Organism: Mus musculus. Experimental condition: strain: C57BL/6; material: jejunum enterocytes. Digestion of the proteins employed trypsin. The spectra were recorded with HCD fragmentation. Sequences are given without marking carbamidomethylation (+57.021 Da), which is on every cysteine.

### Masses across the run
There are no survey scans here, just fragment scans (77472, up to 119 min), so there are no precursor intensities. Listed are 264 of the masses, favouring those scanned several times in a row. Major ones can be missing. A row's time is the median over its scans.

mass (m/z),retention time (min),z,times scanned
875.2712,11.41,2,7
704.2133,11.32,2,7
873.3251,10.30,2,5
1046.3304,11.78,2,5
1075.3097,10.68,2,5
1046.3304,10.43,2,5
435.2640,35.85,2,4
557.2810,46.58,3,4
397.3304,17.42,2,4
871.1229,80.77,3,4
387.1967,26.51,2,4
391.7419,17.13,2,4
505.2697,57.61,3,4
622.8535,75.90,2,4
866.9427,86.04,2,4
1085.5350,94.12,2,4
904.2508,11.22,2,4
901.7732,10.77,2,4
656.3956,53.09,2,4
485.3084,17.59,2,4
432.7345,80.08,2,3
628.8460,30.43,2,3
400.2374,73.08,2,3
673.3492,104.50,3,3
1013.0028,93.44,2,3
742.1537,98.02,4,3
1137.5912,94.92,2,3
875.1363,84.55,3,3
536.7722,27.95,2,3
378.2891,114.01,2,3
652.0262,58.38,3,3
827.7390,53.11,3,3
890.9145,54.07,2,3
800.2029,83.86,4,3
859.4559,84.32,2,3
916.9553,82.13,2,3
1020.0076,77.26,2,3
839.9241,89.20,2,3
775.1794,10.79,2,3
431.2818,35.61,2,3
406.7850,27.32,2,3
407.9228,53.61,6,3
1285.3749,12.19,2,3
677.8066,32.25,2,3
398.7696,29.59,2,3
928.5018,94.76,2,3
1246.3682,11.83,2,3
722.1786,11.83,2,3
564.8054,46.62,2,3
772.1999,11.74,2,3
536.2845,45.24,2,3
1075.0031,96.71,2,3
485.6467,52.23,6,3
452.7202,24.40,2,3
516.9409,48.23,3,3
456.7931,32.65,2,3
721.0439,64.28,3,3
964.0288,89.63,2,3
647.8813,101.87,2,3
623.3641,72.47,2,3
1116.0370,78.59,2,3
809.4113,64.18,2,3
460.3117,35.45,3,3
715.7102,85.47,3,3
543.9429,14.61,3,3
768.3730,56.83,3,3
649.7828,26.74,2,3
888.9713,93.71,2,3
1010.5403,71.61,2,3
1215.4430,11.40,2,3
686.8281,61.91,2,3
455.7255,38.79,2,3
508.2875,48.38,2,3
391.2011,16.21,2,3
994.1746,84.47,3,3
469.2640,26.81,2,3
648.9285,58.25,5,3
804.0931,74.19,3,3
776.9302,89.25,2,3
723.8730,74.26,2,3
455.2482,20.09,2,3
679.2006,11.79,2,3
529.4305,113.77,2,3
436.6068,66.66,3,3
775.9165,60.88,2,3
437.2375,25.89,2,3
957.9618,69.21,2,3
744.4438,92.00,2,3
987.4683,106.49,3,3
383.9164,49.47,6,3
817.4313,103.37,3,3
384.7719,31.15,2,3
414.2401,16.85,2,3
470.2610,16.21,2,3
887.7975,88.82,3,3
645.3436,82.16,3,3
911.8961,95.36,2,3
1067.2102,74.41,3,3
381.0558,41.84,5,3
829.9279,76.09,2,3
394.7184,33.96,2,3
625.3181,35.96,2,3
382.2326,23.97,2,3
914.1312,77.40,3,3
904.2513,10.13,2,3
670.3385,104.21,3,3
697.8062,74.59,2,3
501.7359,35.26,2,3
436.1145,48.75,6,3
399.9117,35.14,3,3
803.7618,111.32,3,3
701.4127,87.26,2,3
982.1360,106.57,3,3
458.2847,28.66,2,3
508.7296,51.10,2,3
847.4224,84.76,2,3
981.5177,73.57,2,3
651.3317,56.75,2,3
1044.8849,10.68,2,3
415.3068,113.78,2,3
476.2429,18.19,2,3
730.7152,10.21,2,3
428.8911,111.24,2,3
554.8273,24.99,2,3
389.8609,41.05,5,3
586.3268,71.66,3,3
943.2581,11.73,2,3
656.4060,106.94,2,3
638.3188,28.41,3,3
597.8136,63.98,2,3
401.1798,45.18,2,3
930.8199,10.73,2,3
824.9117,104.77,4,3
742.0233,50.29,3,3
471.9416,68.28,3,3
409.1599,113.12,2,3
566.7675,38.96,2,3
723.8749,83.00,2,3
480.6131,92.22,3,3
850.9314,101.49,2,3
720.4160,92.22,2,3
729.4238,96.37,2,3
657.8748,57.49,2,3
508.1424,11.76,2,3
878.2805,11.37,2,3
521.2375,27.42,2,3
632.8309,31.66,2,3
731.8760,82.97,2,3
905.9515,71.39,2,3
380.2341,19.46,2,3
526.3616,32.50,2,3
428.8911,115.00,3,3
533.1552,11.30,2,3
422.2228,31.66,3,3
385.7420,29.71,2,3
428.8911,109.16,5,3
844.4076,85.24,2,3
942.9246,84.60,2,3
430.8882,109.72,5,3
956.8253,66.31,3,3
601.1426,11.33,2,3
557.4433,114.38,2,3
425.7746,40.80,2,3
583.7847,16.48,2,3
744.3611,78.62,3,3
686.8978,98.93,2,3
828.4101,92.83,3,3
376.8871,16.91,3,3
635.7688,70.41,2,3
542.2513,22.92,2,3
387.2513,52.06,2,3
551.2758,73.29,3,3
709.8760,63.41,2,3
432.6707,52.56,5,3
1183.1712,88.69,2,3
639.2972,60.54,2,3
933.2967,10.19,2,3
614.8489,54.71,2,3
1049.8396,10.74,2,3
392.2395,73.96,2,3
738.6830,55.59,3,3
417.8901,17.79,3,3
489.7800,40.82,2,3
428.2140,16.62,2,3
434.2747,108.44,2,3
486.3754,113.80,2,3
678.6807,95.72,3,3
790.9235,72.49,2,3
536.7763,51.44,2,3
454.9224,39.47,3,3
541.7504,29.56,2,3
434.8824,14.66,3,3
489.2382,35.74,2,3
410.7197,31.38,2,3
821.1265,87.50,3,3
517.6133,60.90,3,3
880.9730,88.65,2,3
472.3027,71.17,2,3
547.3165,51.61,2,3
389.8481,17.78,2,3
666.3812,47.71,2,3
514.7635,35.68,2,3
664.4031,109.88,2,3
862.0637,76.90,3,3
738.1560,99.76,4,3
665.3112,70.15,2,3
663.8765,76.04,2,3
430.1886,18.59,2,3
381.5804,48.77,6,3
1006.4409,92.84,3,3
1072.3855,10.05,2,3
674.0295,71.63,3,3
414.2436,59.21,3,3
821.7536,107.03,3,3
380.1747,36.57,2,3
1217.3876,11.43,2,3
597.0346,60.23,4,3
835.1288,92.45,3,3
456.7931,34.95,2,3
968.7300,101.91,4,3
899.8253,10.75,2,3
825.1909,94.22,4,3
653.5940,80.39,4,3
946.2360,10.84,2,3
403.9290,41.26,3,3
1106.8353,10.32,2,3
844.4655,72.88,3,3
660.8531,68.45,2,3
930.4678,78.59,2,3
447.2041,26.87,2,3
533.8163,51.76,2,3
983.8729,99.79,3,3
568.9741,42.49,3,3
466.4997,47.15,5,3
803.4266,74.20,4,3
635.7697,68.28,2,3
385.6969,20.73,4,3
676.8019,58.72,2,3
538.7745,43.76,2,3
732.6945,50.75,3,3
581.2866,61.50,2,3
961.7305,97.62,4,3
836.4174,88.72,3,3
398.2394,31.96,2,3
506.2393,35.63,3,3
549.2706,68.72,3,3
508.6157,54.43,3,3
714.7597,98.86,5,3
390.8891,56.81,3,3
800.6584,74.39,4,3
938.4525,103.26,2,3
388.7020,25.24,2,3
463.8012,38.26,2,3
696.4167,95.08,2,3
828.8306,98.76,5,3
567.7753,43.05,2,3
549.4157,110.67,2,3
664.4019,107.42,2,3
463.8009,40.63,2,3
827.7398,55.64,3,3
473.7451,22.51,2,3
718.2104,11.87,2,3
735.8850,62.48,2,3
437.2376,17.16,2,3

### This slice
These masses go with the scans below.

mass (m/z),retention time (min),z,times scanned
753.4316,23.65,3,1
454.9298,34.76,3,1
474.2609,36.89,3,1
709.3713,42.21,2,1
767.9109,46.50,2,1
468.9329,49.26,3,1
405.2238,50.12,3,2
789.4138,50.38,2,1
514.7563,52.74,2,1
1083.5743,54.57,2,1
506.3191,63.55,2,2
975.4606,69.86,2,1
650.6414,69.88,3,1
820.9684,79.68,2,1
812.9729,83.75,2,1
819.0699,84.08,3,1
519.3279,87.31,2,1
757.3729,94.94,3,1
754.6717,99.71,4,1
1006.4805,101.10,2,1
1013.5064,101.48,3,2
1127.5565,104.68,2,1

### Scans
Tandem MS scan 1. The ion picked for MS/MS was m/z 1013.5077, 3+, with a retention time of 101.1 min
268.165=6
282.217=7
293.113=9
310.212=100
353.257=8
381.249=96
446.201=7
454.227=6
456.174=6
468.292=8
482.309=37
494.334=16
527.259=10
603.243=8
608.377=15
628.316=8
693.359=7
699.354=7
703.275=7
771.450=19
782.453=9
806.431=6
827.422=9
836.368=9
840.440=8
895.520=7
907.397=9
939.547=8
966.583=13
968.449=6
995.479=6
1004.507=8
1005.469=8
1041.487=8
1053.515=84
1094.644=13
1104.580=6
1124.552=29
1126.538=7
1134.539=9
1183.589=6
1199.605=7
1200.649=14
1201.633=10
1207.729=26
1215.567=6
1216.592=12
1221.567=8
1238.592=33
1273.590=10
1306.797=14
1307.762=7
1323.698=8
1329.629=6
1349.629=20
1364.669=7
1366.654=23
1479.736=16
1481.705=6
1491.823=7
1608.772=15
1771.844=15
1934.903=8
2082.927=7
Best match: [+26.0157]-LGLALNYSVFYYEIQNAPEQACHLAK (prob. 90%)
Interpreted peaks:
a3 282.217
int. YE 293.113
b3 310.212
a4 353.257
b4 381.249
int. YYE 456.174
y4 468.292
b5 494.334
y9^2 527.259
int. FYYE 603.243
b6 608.377
y5 628.316
y6 699.354
y7 827.422
y17^2 1041.487
y9 1053.515
y10 1124.552
y19^2 1134.539
y11-NH3 1221.567
y11 1238.592
y22^2 1329.629
y12-NH3 1349.629
y12 1366.654
y13 1479.736
y14 1608.772
y15 1771.844
y16 1934.903

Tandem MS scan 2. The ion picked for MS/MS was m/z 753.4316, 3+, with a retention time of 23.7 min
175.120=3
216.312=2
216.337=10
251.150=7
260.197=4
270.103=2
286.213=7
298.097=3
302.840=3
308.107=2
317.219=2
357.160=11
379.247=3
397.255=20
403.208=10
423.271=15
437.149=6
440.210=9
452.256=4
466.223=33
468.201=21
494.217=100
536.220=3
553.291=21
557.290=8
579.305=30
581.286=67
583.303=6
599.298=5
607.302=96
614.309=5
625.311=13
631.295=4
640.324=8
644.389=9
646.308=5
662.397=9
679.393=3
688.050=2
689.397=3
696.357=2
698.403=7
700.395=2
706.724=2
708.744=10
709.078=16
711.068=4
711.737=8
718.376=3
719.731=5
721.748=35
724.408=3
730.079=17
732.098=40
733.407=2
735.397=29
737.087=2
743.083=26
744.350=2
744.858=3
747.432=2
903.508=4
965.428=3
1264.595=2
Best match: none found

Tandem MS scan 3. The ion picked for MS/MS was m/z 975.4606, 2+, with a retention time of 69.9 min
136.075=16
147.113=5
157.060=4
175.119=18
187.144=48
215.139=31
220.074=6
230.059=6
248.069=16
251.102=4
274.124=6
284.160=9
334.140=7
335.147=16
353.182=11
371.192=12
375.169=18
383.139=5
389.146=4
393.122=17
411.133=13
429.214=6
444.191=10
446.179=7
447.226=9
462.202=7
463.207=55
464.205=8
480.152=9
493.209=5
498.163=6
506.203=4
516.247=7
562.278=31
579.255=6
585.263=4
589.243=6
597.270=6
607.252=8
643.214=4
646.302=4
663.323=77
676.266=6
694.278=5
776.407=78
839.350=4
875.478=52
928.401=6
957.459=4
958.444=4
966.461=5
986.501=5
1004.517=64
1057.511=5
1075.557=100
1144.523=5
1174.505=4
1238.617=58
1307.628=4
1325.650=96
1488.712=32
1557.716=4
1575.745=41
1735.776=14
Best match: TLCSYSYAEVLTVQCR (prob. 99%)
Interpreted peaks:
imm. Y 136.075
y1 175.119
a2 187.144
b2 215.139
int. CS-CO 220.074
int. CS-H2O 230.059
int. CS 248.069
int. SY 251.102
int. LC 274.124
y2 335.147
b3 375.169
int. CSY-H2O 393.122
int. CSY 411.133
b4-H2O 444.191
y3-NH3 446.179
b4 462.202
y3 463.207
int. CSYS 498.163
y4 562.278
b5-H2O 607.252
y5-NH3 646.302
y5 663.323
y6 776.407
y7 875.478
y8-H2O 986.501
y8 1004.517
y9 1075.557
b10 1174.505
y10 1238.617
y11-H2O 1307.628
y11 1325.650
y12 1488.712
y13 1575.745
y14 1735.776

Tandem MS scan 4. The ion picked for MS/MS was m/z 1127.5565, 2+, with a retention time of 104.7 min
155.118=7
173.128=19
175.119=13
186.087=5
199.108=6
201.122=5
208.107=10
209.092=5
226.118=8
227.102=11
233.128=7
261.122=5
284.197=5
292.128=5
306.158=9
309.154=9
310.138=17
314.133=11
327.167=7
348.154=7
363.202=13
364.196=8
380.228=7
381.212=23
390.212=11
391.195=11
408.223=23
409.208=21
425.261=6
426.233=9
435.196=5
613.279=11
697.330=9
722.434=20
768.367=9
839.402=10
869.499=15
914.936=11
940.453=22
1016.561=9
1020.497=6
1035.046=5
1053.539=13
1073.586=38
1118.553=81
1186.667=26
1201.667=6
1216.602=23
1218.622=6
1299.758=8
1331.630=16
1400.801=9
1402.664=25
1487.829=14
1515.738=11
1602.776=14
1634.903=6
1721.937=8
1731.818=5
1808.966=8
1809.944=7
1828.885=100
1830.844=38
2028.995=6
Best match: QPTVPESLADYITAAYVEMR (prob. 99%)
Interpreted peaks:
int. TV-CO 173.128
y1 175.119
int. PT 199.108
int. TV 201.122
b2-H2O 208.107
b2-NH3 209.092
b2 226.118
int. PE 227.102
y2 306.158
b3-H2O 309.154
b3-NH3 310.138
int. PES 314.133
b3 327.167
b4-H2O 408.223
b4-NH3 409.208
b4 426.233
y3 435.196
int. PESLAD 613.279
y5 697.330
y6 768.367
y7 839.402
y16^2 914.936
y8 940.453
b10-H2O 1020.497
y9 1053.539
p-H2O^2 1118.553
y10 1216.602
y11 1331.630
y12 1402.664
y13 1515.738
y14 1602.776
y15 1731.818
y16 1828.885
y18 2028.995

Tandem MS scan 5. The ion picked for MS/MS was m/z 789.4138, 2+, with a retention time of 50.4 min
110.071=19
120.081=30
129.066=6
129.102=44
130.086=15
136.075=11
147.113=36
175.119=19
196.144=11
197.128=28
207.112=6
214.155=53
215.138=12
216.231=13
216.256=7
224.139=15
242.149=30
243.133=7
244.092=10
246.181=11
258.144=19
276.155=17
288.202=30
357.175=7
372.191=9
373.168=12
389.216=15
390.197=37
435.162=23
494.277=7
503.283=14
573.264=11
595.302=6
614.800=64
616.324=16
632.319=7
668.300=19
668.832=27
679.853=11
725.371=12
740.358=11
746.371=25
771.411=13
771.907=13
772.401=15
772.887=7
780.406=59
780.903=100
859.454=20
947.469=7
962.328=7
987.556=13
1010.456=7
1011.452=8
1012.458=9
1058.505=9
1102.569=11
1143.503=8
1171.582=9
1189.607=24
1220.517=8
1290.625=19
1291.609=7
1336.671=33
Best match: QLFSDKLNEINEK (prob. 99%)
Interpreted peaks:
imm. F 120.081
y1-H2O 129.102
y1-NH3 130.086
y1 147.113
a2 214.155
int. EI-CO 215.138
b2-H2O 224.139
b2 242.149
int. EI 243.133
int. NE 244.092
y2-H2O 258.144
y2 276.155
int. LNE 357.175
b3-NH3 372.191
y3-NH3 373.168
b3 389.216
y3 390.197
y8^2 494.277
y4 503.283
b5-H2O 573.264
y10^2 595.302
y5 632.319
y11^2 668.832
y12^2 725.371
y6 746.371
p-H2O^2 780.406
p-NH3^2 780.903
y7 859.454
y8 987.556
b9-NH3 1058.505
y9 1102.569
b10-NH3 1171.582
y10 1189.607
y11 1336.671

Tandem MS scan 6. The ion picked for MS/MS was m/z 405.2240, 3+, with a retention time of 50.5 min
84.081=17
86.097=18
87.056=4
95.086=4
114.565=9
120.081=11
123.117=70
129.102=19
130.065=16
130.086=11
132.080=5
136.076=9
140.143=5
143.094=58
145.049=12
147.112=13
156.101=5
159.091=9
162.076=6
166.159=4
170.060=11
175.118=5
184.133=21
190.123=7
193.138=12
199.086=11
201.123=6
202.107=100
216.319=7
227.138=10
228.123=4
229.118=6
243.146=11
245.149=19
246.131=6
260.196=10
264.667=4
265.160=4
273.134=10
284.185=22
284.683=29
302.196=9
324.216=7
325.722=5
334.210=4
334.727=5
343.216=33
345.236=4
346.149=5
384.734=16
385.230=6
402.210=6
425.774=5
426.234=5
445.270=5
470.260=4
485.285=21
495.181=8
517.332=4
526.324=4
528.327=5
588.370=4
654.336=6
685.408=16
Best match: NWLDPAKEIK (prob. 90%)
Interpreted peaks:
imm. K-NH3 84.081
imm. L/I 86.097
a1 87.056
y1-H2O 129.102
y1-NH3 130.086
y1 147.112
imm. W 159.091
y2 260.196
a2 273.134
y6-H2O^2 334.210
y6^2 343.216
y4 517.332
y5 588.370

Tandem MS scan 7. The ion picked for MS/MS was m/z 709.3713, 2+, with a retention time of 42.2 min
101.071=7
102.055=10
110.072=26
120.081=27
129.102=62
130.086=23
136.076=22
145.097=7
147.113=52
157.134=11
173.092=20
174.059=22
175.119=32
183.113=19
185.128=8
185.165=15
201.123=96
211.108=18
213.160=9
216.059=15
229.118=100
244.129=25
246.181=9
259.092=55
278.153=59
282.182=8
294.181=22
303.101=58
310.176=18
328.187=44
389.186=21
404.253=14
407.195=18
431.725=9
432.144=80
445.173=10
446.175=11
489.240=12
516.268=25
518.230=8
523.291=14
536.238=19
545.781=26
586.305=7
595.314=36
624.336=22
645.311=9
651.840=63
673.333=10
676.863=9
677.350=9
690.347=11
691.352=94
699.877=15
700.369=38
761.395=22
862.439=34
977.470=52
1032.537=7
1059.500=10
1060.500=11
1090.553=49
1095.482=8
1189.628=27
Best match: EVVLDTHTTQFK (prob. 99%)
Interpreted peaks:
imm. Q 101.071
a1 102.055
imm. H 110.072
imm. F 120.081
y1-H2O 129.102
y1-NH3 130.086
y1 147.113
int. VL-CO 185.165
a2 201.123
b2-H2O 211.108
int. VL 213.160
b2 229.118
y2 294.181
b3-H2O 310.176
b3 328.187
y7^2 431.725
y8^2 489.240
y4 523.291
y9^2 545.781
y10-H2O^2 586.305
y10^2 595.314
y5 624.336
p-H2O^2 700.369
y6 761.395
y7 862.439
y8 977.470
y9 1090.553
y10 1189.628

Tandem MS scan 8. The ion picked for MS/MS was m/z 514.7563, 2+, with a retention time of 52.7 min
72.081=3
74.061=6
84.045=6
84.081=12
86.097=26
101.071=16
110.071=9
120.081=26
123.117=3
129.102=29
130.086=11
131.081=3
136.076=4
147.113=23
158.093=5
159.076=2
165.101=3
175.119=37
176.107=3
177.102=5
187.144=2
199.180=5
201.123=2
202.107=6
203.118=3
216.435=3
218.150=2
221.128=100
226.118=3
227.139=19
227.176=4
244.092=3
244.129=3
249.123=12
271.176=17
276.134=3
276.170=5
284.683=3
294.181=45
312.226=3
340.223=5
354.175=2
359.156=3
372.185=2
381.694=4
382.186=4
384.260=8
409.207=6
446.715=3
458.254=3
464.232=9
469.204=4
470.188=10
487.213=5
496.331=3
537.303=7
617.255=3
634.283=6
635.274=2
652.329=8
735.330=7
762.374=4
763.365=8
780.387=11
Best match: TFQDKDFK (prob. 99%)
Interpreted peaks:
a1 74.061
imm. Q-NH3 84.045
imm. K-NH3 84.081
imm. Q 101.071
imm. F 120.081
y1-H2O 129.102
y1-NH3 130.086
y1 147.113
a2 221.128
int. QD 244.092
int. DK 244.129
b2 249.123
int. FQ 276.134
y2-H2O 276.170
y2 294.181
int. DKD 359.156
int. QDK 372.185
y6-H2O^2 381.694
y6-NH3^2 382.186
y3 409.207
y7^2 464.232
int. QDKD 487.213
y4 537.303
y5 652.329
b6 735.330
y6-H2O 762.374
y6-NH3 763.365
y6 780.387

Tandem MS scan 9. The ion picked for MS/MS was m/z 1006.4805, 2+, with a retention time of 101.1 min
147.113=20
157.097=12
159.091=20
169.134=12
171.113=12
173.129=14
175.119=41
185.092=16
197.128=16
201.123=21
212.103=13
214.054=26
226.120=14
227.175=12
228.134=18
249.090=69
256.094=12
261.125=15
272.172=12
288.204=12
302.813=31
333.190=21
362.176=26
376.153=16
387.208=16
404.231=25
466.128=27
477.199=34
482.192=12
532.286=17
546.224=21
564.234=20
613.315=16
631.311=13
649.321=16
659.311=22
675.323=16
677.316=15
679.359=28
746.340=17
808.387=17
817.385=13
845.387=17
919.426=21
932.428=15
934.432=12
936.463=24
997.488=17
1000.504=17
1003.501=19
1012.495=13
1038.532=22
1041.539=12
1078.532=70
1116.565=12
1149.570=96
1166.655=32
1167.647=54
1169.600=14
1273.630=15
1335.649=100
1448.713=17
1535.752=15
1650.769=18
Best match: TM[+15.9949]LDSLWAAAQEFQAWK (prob. 99%)
Interpreted peaks:
y1 147.113
imm. W 159.091
int. SL-CO 173.129
b2-CH4SO 185.092
int. SL 201.123
b2 249.090
int. M[+15.9949]L 261.125
y2 333.190
b3 362.176
int. M[+15.9949]LD 376.153
y3-NH3 387.208
y3 404.231
b4 477.199
y4 532.286
b5-H2O 546.224
b5 564.234
b6-CH4SO 613.315
a6 649.321
b6-H2O 659.311
b6 677.316
y5 679.359
y6 808.387
y14-NH3^2 817.385
b7-H2O 845.387
y7-NH3 919.426
b8 934.432
y7 936.463
p-H2O^2 997.488
y9 1078.532
y10 1149.570
y11 1335.649
y12 1448.713
y13 1535.752
y14 1650.769

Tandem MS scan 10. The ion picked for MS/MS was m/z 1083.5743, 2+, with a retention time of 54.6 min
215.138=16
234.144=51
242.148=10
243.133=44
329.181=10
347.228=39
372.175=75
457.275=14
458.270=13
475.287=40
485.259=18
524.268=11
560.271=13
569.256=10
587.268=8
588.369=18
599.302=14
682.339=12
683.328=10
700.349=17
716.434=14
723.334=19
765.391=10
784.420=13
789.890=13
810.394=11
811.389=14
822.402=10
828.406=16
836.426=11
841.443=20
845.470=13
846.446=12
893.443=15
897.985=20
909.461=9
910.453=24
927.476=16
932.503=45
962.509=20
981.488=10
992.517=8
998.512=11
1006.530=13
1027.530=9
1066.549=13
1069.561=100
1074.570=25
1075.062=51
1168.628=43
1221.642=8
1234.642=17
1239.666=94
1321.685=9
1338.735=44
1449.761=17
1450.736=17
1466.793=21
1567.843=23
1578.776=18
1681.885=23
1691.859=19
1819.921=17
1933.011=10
Best match: IEELNTQVAVHSEQIQISK (prob. 99%)
Interpreted peaks:
a2 215.138
y2 234.144
int. QI 242.148
b2 243.133
int. LNT 329.181
y3 347.228
b3 372.175
y4-H2O 457.275
y4 475.287
b4 485.259
y5 588.369
b5 599.302
b6-H2O 682.339
b6-NH3 683.328
b6 700.349
y6 716.434
y14^2 784.420
b14^2 789.890
b7-H2O 810.394
b7-NH3 811.389
b7 828.406
y15^2 841.443
y7 845.470
y16^2 897.985
b8-H2O 909.461
b16^2 910.453
b8 927.476
y8 932.503
y17^2 962.509
b9-NH3 981.488
b9 998.512
y9 1069.561
p-H2O^2 1074.570
p-NH3^2 1075.062
y10 1168.628
b11 1234.642
y11 1239.666
y12 1338.735
y13-NH3 1449.761
y13 1466.793
y14 1567.843
b14 1578.776
y15 1681.885
b15 1691.859
b16 1819.921
b17 1933.011

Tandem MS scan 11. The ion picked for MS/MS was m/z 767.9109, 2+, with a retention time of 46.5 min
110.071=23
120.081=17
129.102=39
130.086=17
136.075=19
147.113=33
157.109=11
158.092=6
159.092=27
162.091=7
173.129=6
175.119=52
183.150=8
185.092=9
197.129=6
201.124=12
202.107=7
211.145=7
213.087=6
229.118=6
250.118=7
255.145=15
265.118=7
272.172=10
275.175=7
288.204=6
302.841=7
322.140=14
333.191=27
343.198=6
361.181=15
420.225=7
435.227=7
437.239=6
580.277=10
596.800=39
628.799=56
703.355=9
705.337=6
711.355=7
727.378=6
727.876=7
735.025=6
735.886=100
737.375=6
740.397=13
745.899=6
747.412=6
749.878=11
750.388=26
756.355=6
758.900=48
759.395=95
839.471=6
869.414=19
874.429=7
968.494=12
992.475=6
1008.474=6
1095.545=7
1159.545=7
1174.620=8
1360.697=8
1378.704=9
Best match: LPWIRPQPGEGER (prob. 90%)
Interpreted peaks:
y1-H2O 157.109
y1-NH3 158.092
imm. W 159.092
y1 175.119
a2 183.150
b2 211.145
y3 361.181
y12^2 711.355
p-H2O^2 758.900
p-NH3^2 759.395
y8 869.414
y9-NH3 1008.474
b10 1174.620
b12 1360.697

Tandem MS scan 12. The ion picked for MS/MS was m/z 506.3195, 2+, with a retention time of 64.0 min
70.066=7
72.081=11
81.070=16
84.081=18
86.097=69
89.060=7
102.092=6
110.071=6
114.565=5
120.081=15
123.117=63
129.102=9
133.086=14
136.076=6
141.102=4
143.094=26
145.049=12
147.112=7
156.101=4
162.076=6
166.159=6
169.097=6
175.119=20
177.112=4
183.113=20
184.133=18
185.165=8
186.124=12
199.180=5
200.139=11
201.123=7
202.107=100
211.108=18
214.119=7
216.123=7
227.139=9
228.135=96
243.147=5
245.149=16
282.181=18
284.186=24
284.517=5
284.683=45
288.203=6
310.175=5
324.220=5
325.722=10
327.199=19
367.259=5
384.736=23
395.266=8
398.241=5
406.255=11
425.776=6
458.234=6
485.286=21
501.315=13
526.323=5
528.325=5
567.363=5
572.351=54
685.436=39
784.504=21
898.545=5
Best match: LNVLANVIR (prob. 99%)
Interpreted peaks:
imm. V 72.081
imm. L/I 86.097
y1 175.119
a2 200.139
b2-NH3 211.108
b2 228.135
y2 288.203
b3-NH3 310.175
b3 327.199
int. NVLA 398.241
y4 501.315
y5 572.351
y6 685.436
y7 784.504
y8 898.545

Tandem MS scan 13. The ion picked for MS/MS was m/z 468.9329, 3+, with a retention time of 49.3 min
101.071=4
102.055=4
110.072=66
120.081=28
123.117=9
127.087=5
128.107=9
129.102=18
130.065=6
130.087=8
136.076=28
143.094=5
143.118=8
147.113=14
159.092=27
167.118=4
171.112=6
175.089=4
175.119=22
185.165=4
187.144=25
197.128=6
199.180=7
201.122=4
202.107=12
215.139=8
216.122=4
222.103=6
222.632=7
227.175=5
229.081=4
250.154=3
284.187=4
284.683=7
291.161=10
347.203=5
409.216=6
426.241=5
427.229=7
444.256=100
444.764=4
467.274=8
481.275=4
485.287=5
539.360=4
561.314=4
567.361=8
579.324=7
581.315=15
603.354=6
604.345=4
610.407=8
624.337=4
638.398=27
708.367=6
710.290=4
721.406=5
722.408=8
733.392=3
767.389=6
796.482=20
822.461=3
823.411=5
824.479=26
Best match: [+42.0106]-RVGIVAWHPTAR (prob. 50%)
Interpreted peaks:
imm. H 110.072
int. GI-CO 143.118
imm. W 159.092
int. GI 171.112
y1 175.119
y4^2 222.632
b5^2 284.187
y5^2 291.161
y3 347.203
y4-H2O 426.241
y4-NH3 427.229
y4 444.256
b8^2 481.275
b5 567.361
y5 581.315
a6 610.407
b6 638.398
y6 767.389
a7 796.482
b7 824.479

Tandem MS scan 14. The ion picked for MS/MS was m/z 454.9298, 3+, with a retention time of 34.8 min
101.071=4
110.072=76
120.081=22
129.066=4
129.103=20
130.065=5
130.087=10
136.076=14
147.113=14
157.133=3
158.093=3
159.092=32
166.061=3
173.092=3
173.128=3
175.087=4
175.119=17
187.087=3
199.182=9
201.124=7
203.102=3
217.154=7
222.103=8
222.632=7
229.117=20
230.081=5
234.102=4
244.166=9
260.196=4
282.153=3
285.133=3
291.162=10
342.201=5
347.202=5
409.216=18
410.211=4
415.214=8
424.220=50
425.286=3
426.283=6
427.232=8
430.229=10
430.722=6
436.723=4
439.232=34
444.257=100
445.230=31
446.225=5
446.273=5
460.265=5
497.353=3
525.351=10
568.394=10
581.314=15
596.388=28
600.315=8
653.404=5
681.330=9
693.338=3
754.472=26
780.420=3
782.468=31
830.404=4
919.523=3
Best match: RVGIVAWHPTAR (prob. 99%)
Interpreted peaks:
imm. H 110.072
b2-NH3^2 120.081
y1-NH3 158.093
imm. W 159.092
int. TA 173.092
y1 175.119
y4^2 222.632
y5-H2O^2 282.153
y5^2 291.162
y3 347.202
b4 426.283
y4-NH3 427.232
y4 444.257
b8^2 460.265
a5 497.353
b5 525.351
a6 568.394
y5 581.314
b6 596.388
a7 754.472
b7 782.468
b8 919.523

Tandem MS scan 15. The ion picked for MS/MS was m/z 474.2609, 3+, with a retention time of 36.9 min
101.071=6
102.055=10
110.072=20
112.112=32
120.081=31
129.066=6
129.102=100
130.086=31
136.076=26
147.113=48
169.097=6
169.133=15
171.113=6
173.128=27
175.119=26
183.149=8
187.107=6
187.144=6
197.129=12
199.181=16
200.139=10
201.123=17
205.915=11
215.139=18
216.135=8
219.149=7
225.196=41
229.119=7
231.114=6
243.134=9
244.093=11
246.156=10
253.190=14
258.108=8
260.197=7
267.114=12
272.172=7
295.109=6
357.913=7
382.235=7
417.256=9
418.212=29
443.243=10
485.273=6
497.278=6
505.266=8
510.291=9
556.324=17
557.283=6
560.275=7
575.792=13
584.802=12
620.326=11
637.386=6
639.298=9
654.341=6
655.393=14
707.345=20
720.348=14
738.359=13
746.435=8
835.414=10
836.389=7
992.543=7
Best match: [+26.0157]-LLEQYKEESKK (prob. 75%)
Interpreted peaks:
imm. Q 101.071
imm. E 102.055
a1 112.112
y1-H2O 129.102
y1-NH3 130.086
imm. Y 136.076
y1 147.113
a2 225.196
b2 253.190
b3 382.235
b4 510.291
y9-H2O^2 575.792
y9^2 584.802
y5 620.326

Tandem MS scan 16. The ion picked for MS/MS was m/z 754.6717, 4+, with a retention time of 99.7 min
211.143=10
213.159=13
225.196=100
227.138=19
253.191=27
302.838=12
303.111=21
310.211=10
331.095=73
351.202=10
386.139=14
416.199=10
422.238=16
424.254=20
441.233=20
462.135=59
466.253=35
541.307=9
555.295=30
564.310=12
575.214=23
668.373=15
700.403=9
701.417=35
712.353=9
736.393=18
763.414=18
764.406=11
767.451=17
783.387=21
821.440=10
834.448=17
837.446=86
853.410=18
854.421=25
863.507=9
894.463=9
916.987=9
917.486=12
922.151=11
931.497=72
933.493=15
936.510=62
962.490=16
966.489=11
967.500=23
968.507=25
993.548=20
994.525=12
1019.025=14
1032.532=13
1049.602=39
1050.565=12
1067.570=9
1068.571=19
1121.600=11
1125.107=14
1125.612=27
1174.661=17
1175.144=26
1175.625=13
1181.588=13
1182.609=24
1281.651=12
Best match: [+26.0157]-LLGNMIVIVLGHHLGKDFTPAAQAAFQK (prob. 70%)
Interpreted peaks:
a2 225.196
b2 253.191
int. GNM 303.111
b3 310.211
y3 422.238
b4 424.254
y9^2 466.253
b5 555.295
y5 564.310
b6 668.373
y7 763.414
b7 767.451
y8 834.448
b8-NH3 863.507
y9 931.497
y18^2 962.490
y19^2 1019.025
y10 1032.532
y20^2 1068.571
y21^2 1125.107
y21^2 iso1 1125.612
y22^2 1174.661

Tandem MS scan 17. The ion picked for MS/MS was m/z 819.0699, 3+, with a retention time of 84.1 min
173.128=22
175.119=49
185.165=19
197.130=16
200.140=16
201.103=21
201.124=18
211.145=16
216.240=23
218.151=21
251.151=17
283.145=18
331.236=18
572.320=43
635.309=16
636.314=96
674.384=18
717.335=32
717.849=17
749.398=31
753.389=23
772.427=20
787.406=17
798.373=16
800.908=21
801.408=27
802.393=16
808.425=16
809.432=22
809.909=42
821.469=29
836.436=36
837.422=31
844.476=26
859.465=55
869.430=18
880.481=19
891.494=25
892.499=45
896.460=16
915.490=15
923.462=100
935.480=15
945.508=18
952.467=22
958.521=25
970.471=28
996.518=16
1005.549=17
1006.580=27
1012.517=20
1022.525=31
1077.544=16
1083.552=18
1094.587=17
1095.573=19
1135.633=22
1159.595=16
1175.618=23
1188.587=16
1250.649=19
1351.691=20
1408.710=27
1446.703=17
Best match: GSEKPLEQTFANMVSSLGSGM[+15.9949]IR (prob. 90%)
Interpreted peaks:
y1 175.119
y6 636.314
b13^2 717.335
y7 749.398
y8-CH4SO 772.427
y8 836.436
y9-CH4SO 859.465
b8 869.430
y9 923.462
b9-H2O 952.467
b9 970.471
y10 1022.525
b11 1188.587

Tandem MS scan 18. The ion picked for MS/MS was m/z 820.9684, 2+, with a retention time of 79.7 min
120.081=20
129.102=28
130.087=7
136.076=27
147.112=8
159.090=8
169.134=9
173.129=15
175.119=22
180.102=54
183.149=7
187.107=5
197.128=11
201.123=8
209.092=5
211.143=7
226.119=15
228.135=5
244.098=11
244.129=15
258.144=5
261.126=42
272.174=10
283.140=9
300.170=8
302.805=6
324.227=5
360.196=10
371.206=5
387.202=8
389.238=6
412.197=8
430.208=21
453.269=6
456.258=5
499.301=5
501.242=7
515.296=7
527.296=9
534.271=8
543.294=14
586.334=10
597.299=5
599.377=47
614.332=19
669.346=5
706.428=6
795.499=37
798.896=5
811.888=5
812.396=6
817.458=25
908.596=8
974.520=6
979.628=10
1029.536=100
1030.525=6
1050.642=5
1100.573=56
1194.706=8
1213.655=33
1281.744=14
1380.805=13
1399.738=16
Best match: LM[+15.9949]VSGSAALPVPLLEK (prob. 99%)
Interpreted peaks:
y1-H2O 129.102
y1-NH3 130.087
y1 147.112
b2-CH4SO 197.128
y2-H2O 258.144
b2 261.126
int. PLL 324.227
b3 360.196
y3 389.238
int. PLLE 453.269
y5 599.377
y7 795.499
y8 908.596
y9 979.628
y10 1050.642
y12 1194.706
y13 1281.744
y14 1380.805
Another precursor seems to contribute: DKWLAPDGLIFPDR (2+), giving y1 175.119, b2 244.129, y3 387.202, b3 430.208, b4 543.294, b5 614.332, y7 817.458, y9 1029.536, y10 1100.573, y11 1213.655, y12 1399.738

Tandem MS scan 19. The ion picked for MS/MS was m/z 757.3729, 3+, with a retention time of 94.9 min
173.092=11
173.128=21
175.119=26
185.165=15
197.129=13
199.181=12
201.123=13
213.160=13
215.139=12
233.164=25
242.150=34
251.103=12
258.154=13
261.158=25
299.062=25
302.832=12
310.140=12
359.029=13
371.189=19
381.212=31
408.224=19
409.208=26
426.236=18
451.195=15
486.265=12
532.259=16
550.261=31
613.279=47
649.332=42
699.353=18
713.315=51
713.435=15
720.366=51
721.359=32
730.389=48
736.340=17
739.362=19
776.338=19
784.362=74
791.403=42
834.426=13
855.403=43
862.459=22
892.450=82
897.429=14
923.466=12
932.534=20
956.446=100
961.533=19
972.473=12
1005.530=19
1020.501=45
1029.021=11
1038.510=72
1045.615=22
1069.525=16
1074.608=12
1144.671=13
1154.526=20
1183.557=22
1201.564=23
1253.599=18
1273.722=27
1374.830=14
Relative to scan 4, this peptide measures about 16.00 Da heavier. Recurring here: scan 4's b4 and y1. Moved by the same mass: that scan's y3 to 451.195, y5 to 713.315, y6 to 784.362, y7 to 855.403, y8 to 956.446.
Best match: QPTVPESLADYITAAYVEM[+15.9949]R (prob. 99%)
Interpreted peaks:
int. TA 173.092
int. TV-CO 173.128
y1 175.119
int. VP 197.129
int. TV 201.123
int. IT 215.139
y2-CH4SO 258.154
b3-NH3 310.140
b4-H2O 408.224
b4-NH3 409.208
b4 426.236
y3 451.195
y4-CH4SO 486.265
y4-H2O 532.259
y4 550.261
int. PESLAD 613.279
y5-CH4SO 649.332
y5 713.315
y6-CH4SO 720.366
b7-H2O 721.359
b7 739.362
y6 784.362
y7-CH4SO 791.403
b8-H2O 834.426
y7 855.403
y8-CH4SO 892.450
b9 923.466
y8 956.446
y17^2 972.473
y9-CH4SO 1005.530
b10-H2O 1020.501
b10 1038.510
y9 1069.525
b11-H2O 1183.557
b11 1201.564

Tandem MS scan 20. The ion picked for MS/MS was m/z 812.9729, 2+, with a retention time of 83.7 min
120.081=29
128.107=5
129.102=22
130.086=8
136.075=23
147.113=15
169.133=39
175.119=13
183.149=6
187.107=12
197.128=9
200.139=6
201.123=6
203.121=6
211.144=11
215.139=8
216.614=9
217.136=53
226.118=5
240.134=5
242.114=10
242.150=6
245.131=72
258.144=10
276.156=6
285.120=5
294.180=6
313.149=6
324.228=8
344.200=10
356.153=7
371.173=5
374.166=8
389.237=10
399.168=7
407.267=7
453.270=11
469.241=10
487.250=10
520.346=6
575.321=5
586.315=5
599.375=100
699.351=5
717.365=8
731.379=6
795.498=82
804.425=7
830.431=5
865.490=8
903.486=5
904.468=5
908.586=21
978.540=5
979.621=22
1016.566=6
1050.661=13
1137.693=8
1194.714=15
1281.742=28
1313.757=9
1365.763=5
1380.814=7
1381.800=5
Relative to scan 18, the neutral mass is about 15.99 Da lighter. Shared peaks include that scan's y5, y7, y8, y9, y10, y12, y13 and y14. Shifted by that mass: that scan's b2 to 245.131, b3 to 344.200.
Best match: LMVSGSAALPVPLLEK (prob. 99%)
Interpreted peaks:
y1-H2O 129.102
y1-NH3 130.086
y1 147.113
int. PV-CO 169.133
int. LP-CO 183.149
int. VS 187.107
int. PV 197.128
int. LP 211.144
a2 217.136
b2 245.131
y2-H2O 258.144
y2 276.156
int. PVP 294.180
int. PLL 324.228
b3 344.200
y3 389.237
int. LPVP 407.267
int. PLLE 453.270
y5 599.375
b8-H2O 699.351
b8 717.365
y7 795.498
b9 830.431
y8 908.586
y9 979.621
y10 1050.661
y11 1137.693
y12 1194.714
y13 1281.742
y14 1380.814

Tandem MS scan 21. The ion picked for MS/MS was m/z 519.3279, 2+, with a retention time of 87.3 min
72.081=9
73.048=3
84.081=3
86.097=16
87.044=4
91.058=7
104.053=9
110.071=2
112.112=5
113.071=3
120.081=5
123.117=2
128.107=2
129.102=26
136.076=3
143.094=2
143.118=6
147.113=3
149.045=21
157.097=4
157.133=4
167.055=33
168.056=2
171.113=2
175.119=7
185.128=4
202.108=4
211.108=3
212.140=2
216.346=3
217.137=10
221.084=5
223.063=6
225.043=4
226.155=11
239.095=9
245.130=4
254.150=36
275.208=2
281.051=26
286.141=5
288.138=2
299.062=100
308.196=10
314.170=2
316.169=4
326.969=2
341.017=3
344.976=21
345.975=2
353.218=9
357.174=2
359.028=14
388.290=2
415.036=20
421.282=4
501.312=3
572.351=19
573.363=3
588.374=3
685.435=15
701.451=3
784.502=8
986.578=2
Against scan 12, the neutral mass is about 26.02 Da heavier. Shared peaks include that scan's y1, y4, y5, y6 and y7. Shifted by that mass: scan 12's b2 to 254.150, b3 to 353.218.
Best match: [+26.0157]-LNVLANVIR (prob. 85%)
Interpreted peaks:
imm. V 72.081
imm. L/I 86.097
a1 112.112
y1 175.119
a2 226.155
b2 254.150
b3 353.218
y4 501.312
y5 572.351
y6 685.435
y7 784.502

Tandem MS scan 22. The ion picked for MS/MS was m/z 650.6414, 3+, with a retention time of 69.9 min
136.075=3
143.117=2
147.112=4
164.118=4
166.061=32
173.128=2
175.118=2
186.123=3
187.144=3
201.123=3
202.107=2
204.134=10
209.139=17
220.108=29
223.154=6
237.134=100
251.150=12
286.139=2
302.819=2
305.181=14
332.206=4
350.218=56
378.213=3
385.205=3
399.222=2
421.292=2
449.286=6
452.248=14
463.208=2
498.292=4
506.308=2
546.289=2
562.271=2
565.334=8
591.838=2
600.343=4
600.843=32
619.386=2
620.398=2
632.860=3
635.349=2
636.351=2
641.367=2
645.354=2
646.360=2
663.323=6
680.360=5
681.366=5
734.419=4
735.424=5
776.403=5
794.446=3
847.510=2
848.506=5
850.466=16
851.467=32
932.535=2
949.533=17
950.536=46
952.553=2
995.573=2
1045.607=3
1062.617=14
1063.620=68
Same neutral mass as scan 3, in a different charge state and at about the same time. Shared peaks include that scan's y1, y3, y4, y5 and y6.
Best match: TLCSYSYAEVLTVQCR (prob. 90%)
Interpreted peaks:
imm. Y 136.075
y1 175.118
a2 187.144
y3 463.208
y4 562.271
y5 663.323
y6 776.403
Another precursor seems to contribute: VHLVGIDIFTGK (2+), giving y1 147.112, y2 204.134, b2 237.134, y3 305.181, b3 350.218, b4 449.286, y4 452.248, b5 506.308, y5 565.334, y6 680.360, b7 734.419, y8 850.466, y9 949.533, y10 1062.617

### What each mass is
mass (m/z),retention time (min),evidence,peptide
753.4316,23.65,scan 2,unknown
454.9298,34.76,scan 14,RVGIVAWHPTAR
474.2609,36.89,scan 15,[+26.0157]-LLEQYKEESKK (uncertain)
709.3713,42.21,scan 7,EVVLDTHTTQFK
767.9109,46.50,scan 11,LPWIRPQPGEGER
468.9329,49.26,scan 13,[+42.0106]-RVGIVAWHPTAR (uncertain)
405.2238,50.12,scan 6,NWLDPAKEIK
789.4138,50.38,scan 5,QLFSDKLNEINEK
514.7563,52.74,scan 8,TFQDKDFK
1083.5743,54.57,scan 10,IEELNTQVAVHSEQIQISK
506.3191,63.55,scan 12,LNVLANVIR
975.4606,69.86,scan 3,TLCSYSYAEVLTVQCR
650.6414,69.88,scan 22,TLCSYSYAEVLTVQCR
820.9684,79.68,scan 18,LM[+15.9949]VSGSAALPVPLLEK
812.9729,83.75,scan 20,LMVSGSAALPVPLLEK
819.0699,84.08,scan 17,GSEKPLEQTFANMVSSLGSGM[+15.9949]IR
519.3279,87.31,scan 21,[+26.0157]-LNVLANVIR
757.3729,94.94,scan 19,QPTVPESLADYITAAYVEM[+15.9949]R
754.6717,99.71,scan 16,[+26.0157]-LLGNMIVIVLGHHLGKDFTPAAQAAFQK (uncertain)
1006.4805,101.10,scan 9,TM[+15.9949]LDSLWAAAQEFQAWK
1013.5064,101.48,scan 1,[+26.0157]-LGLALNYSVFYYEIQNAPEQACHLAK
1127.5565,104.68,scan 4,QPTVPESLADYITAAYVEMR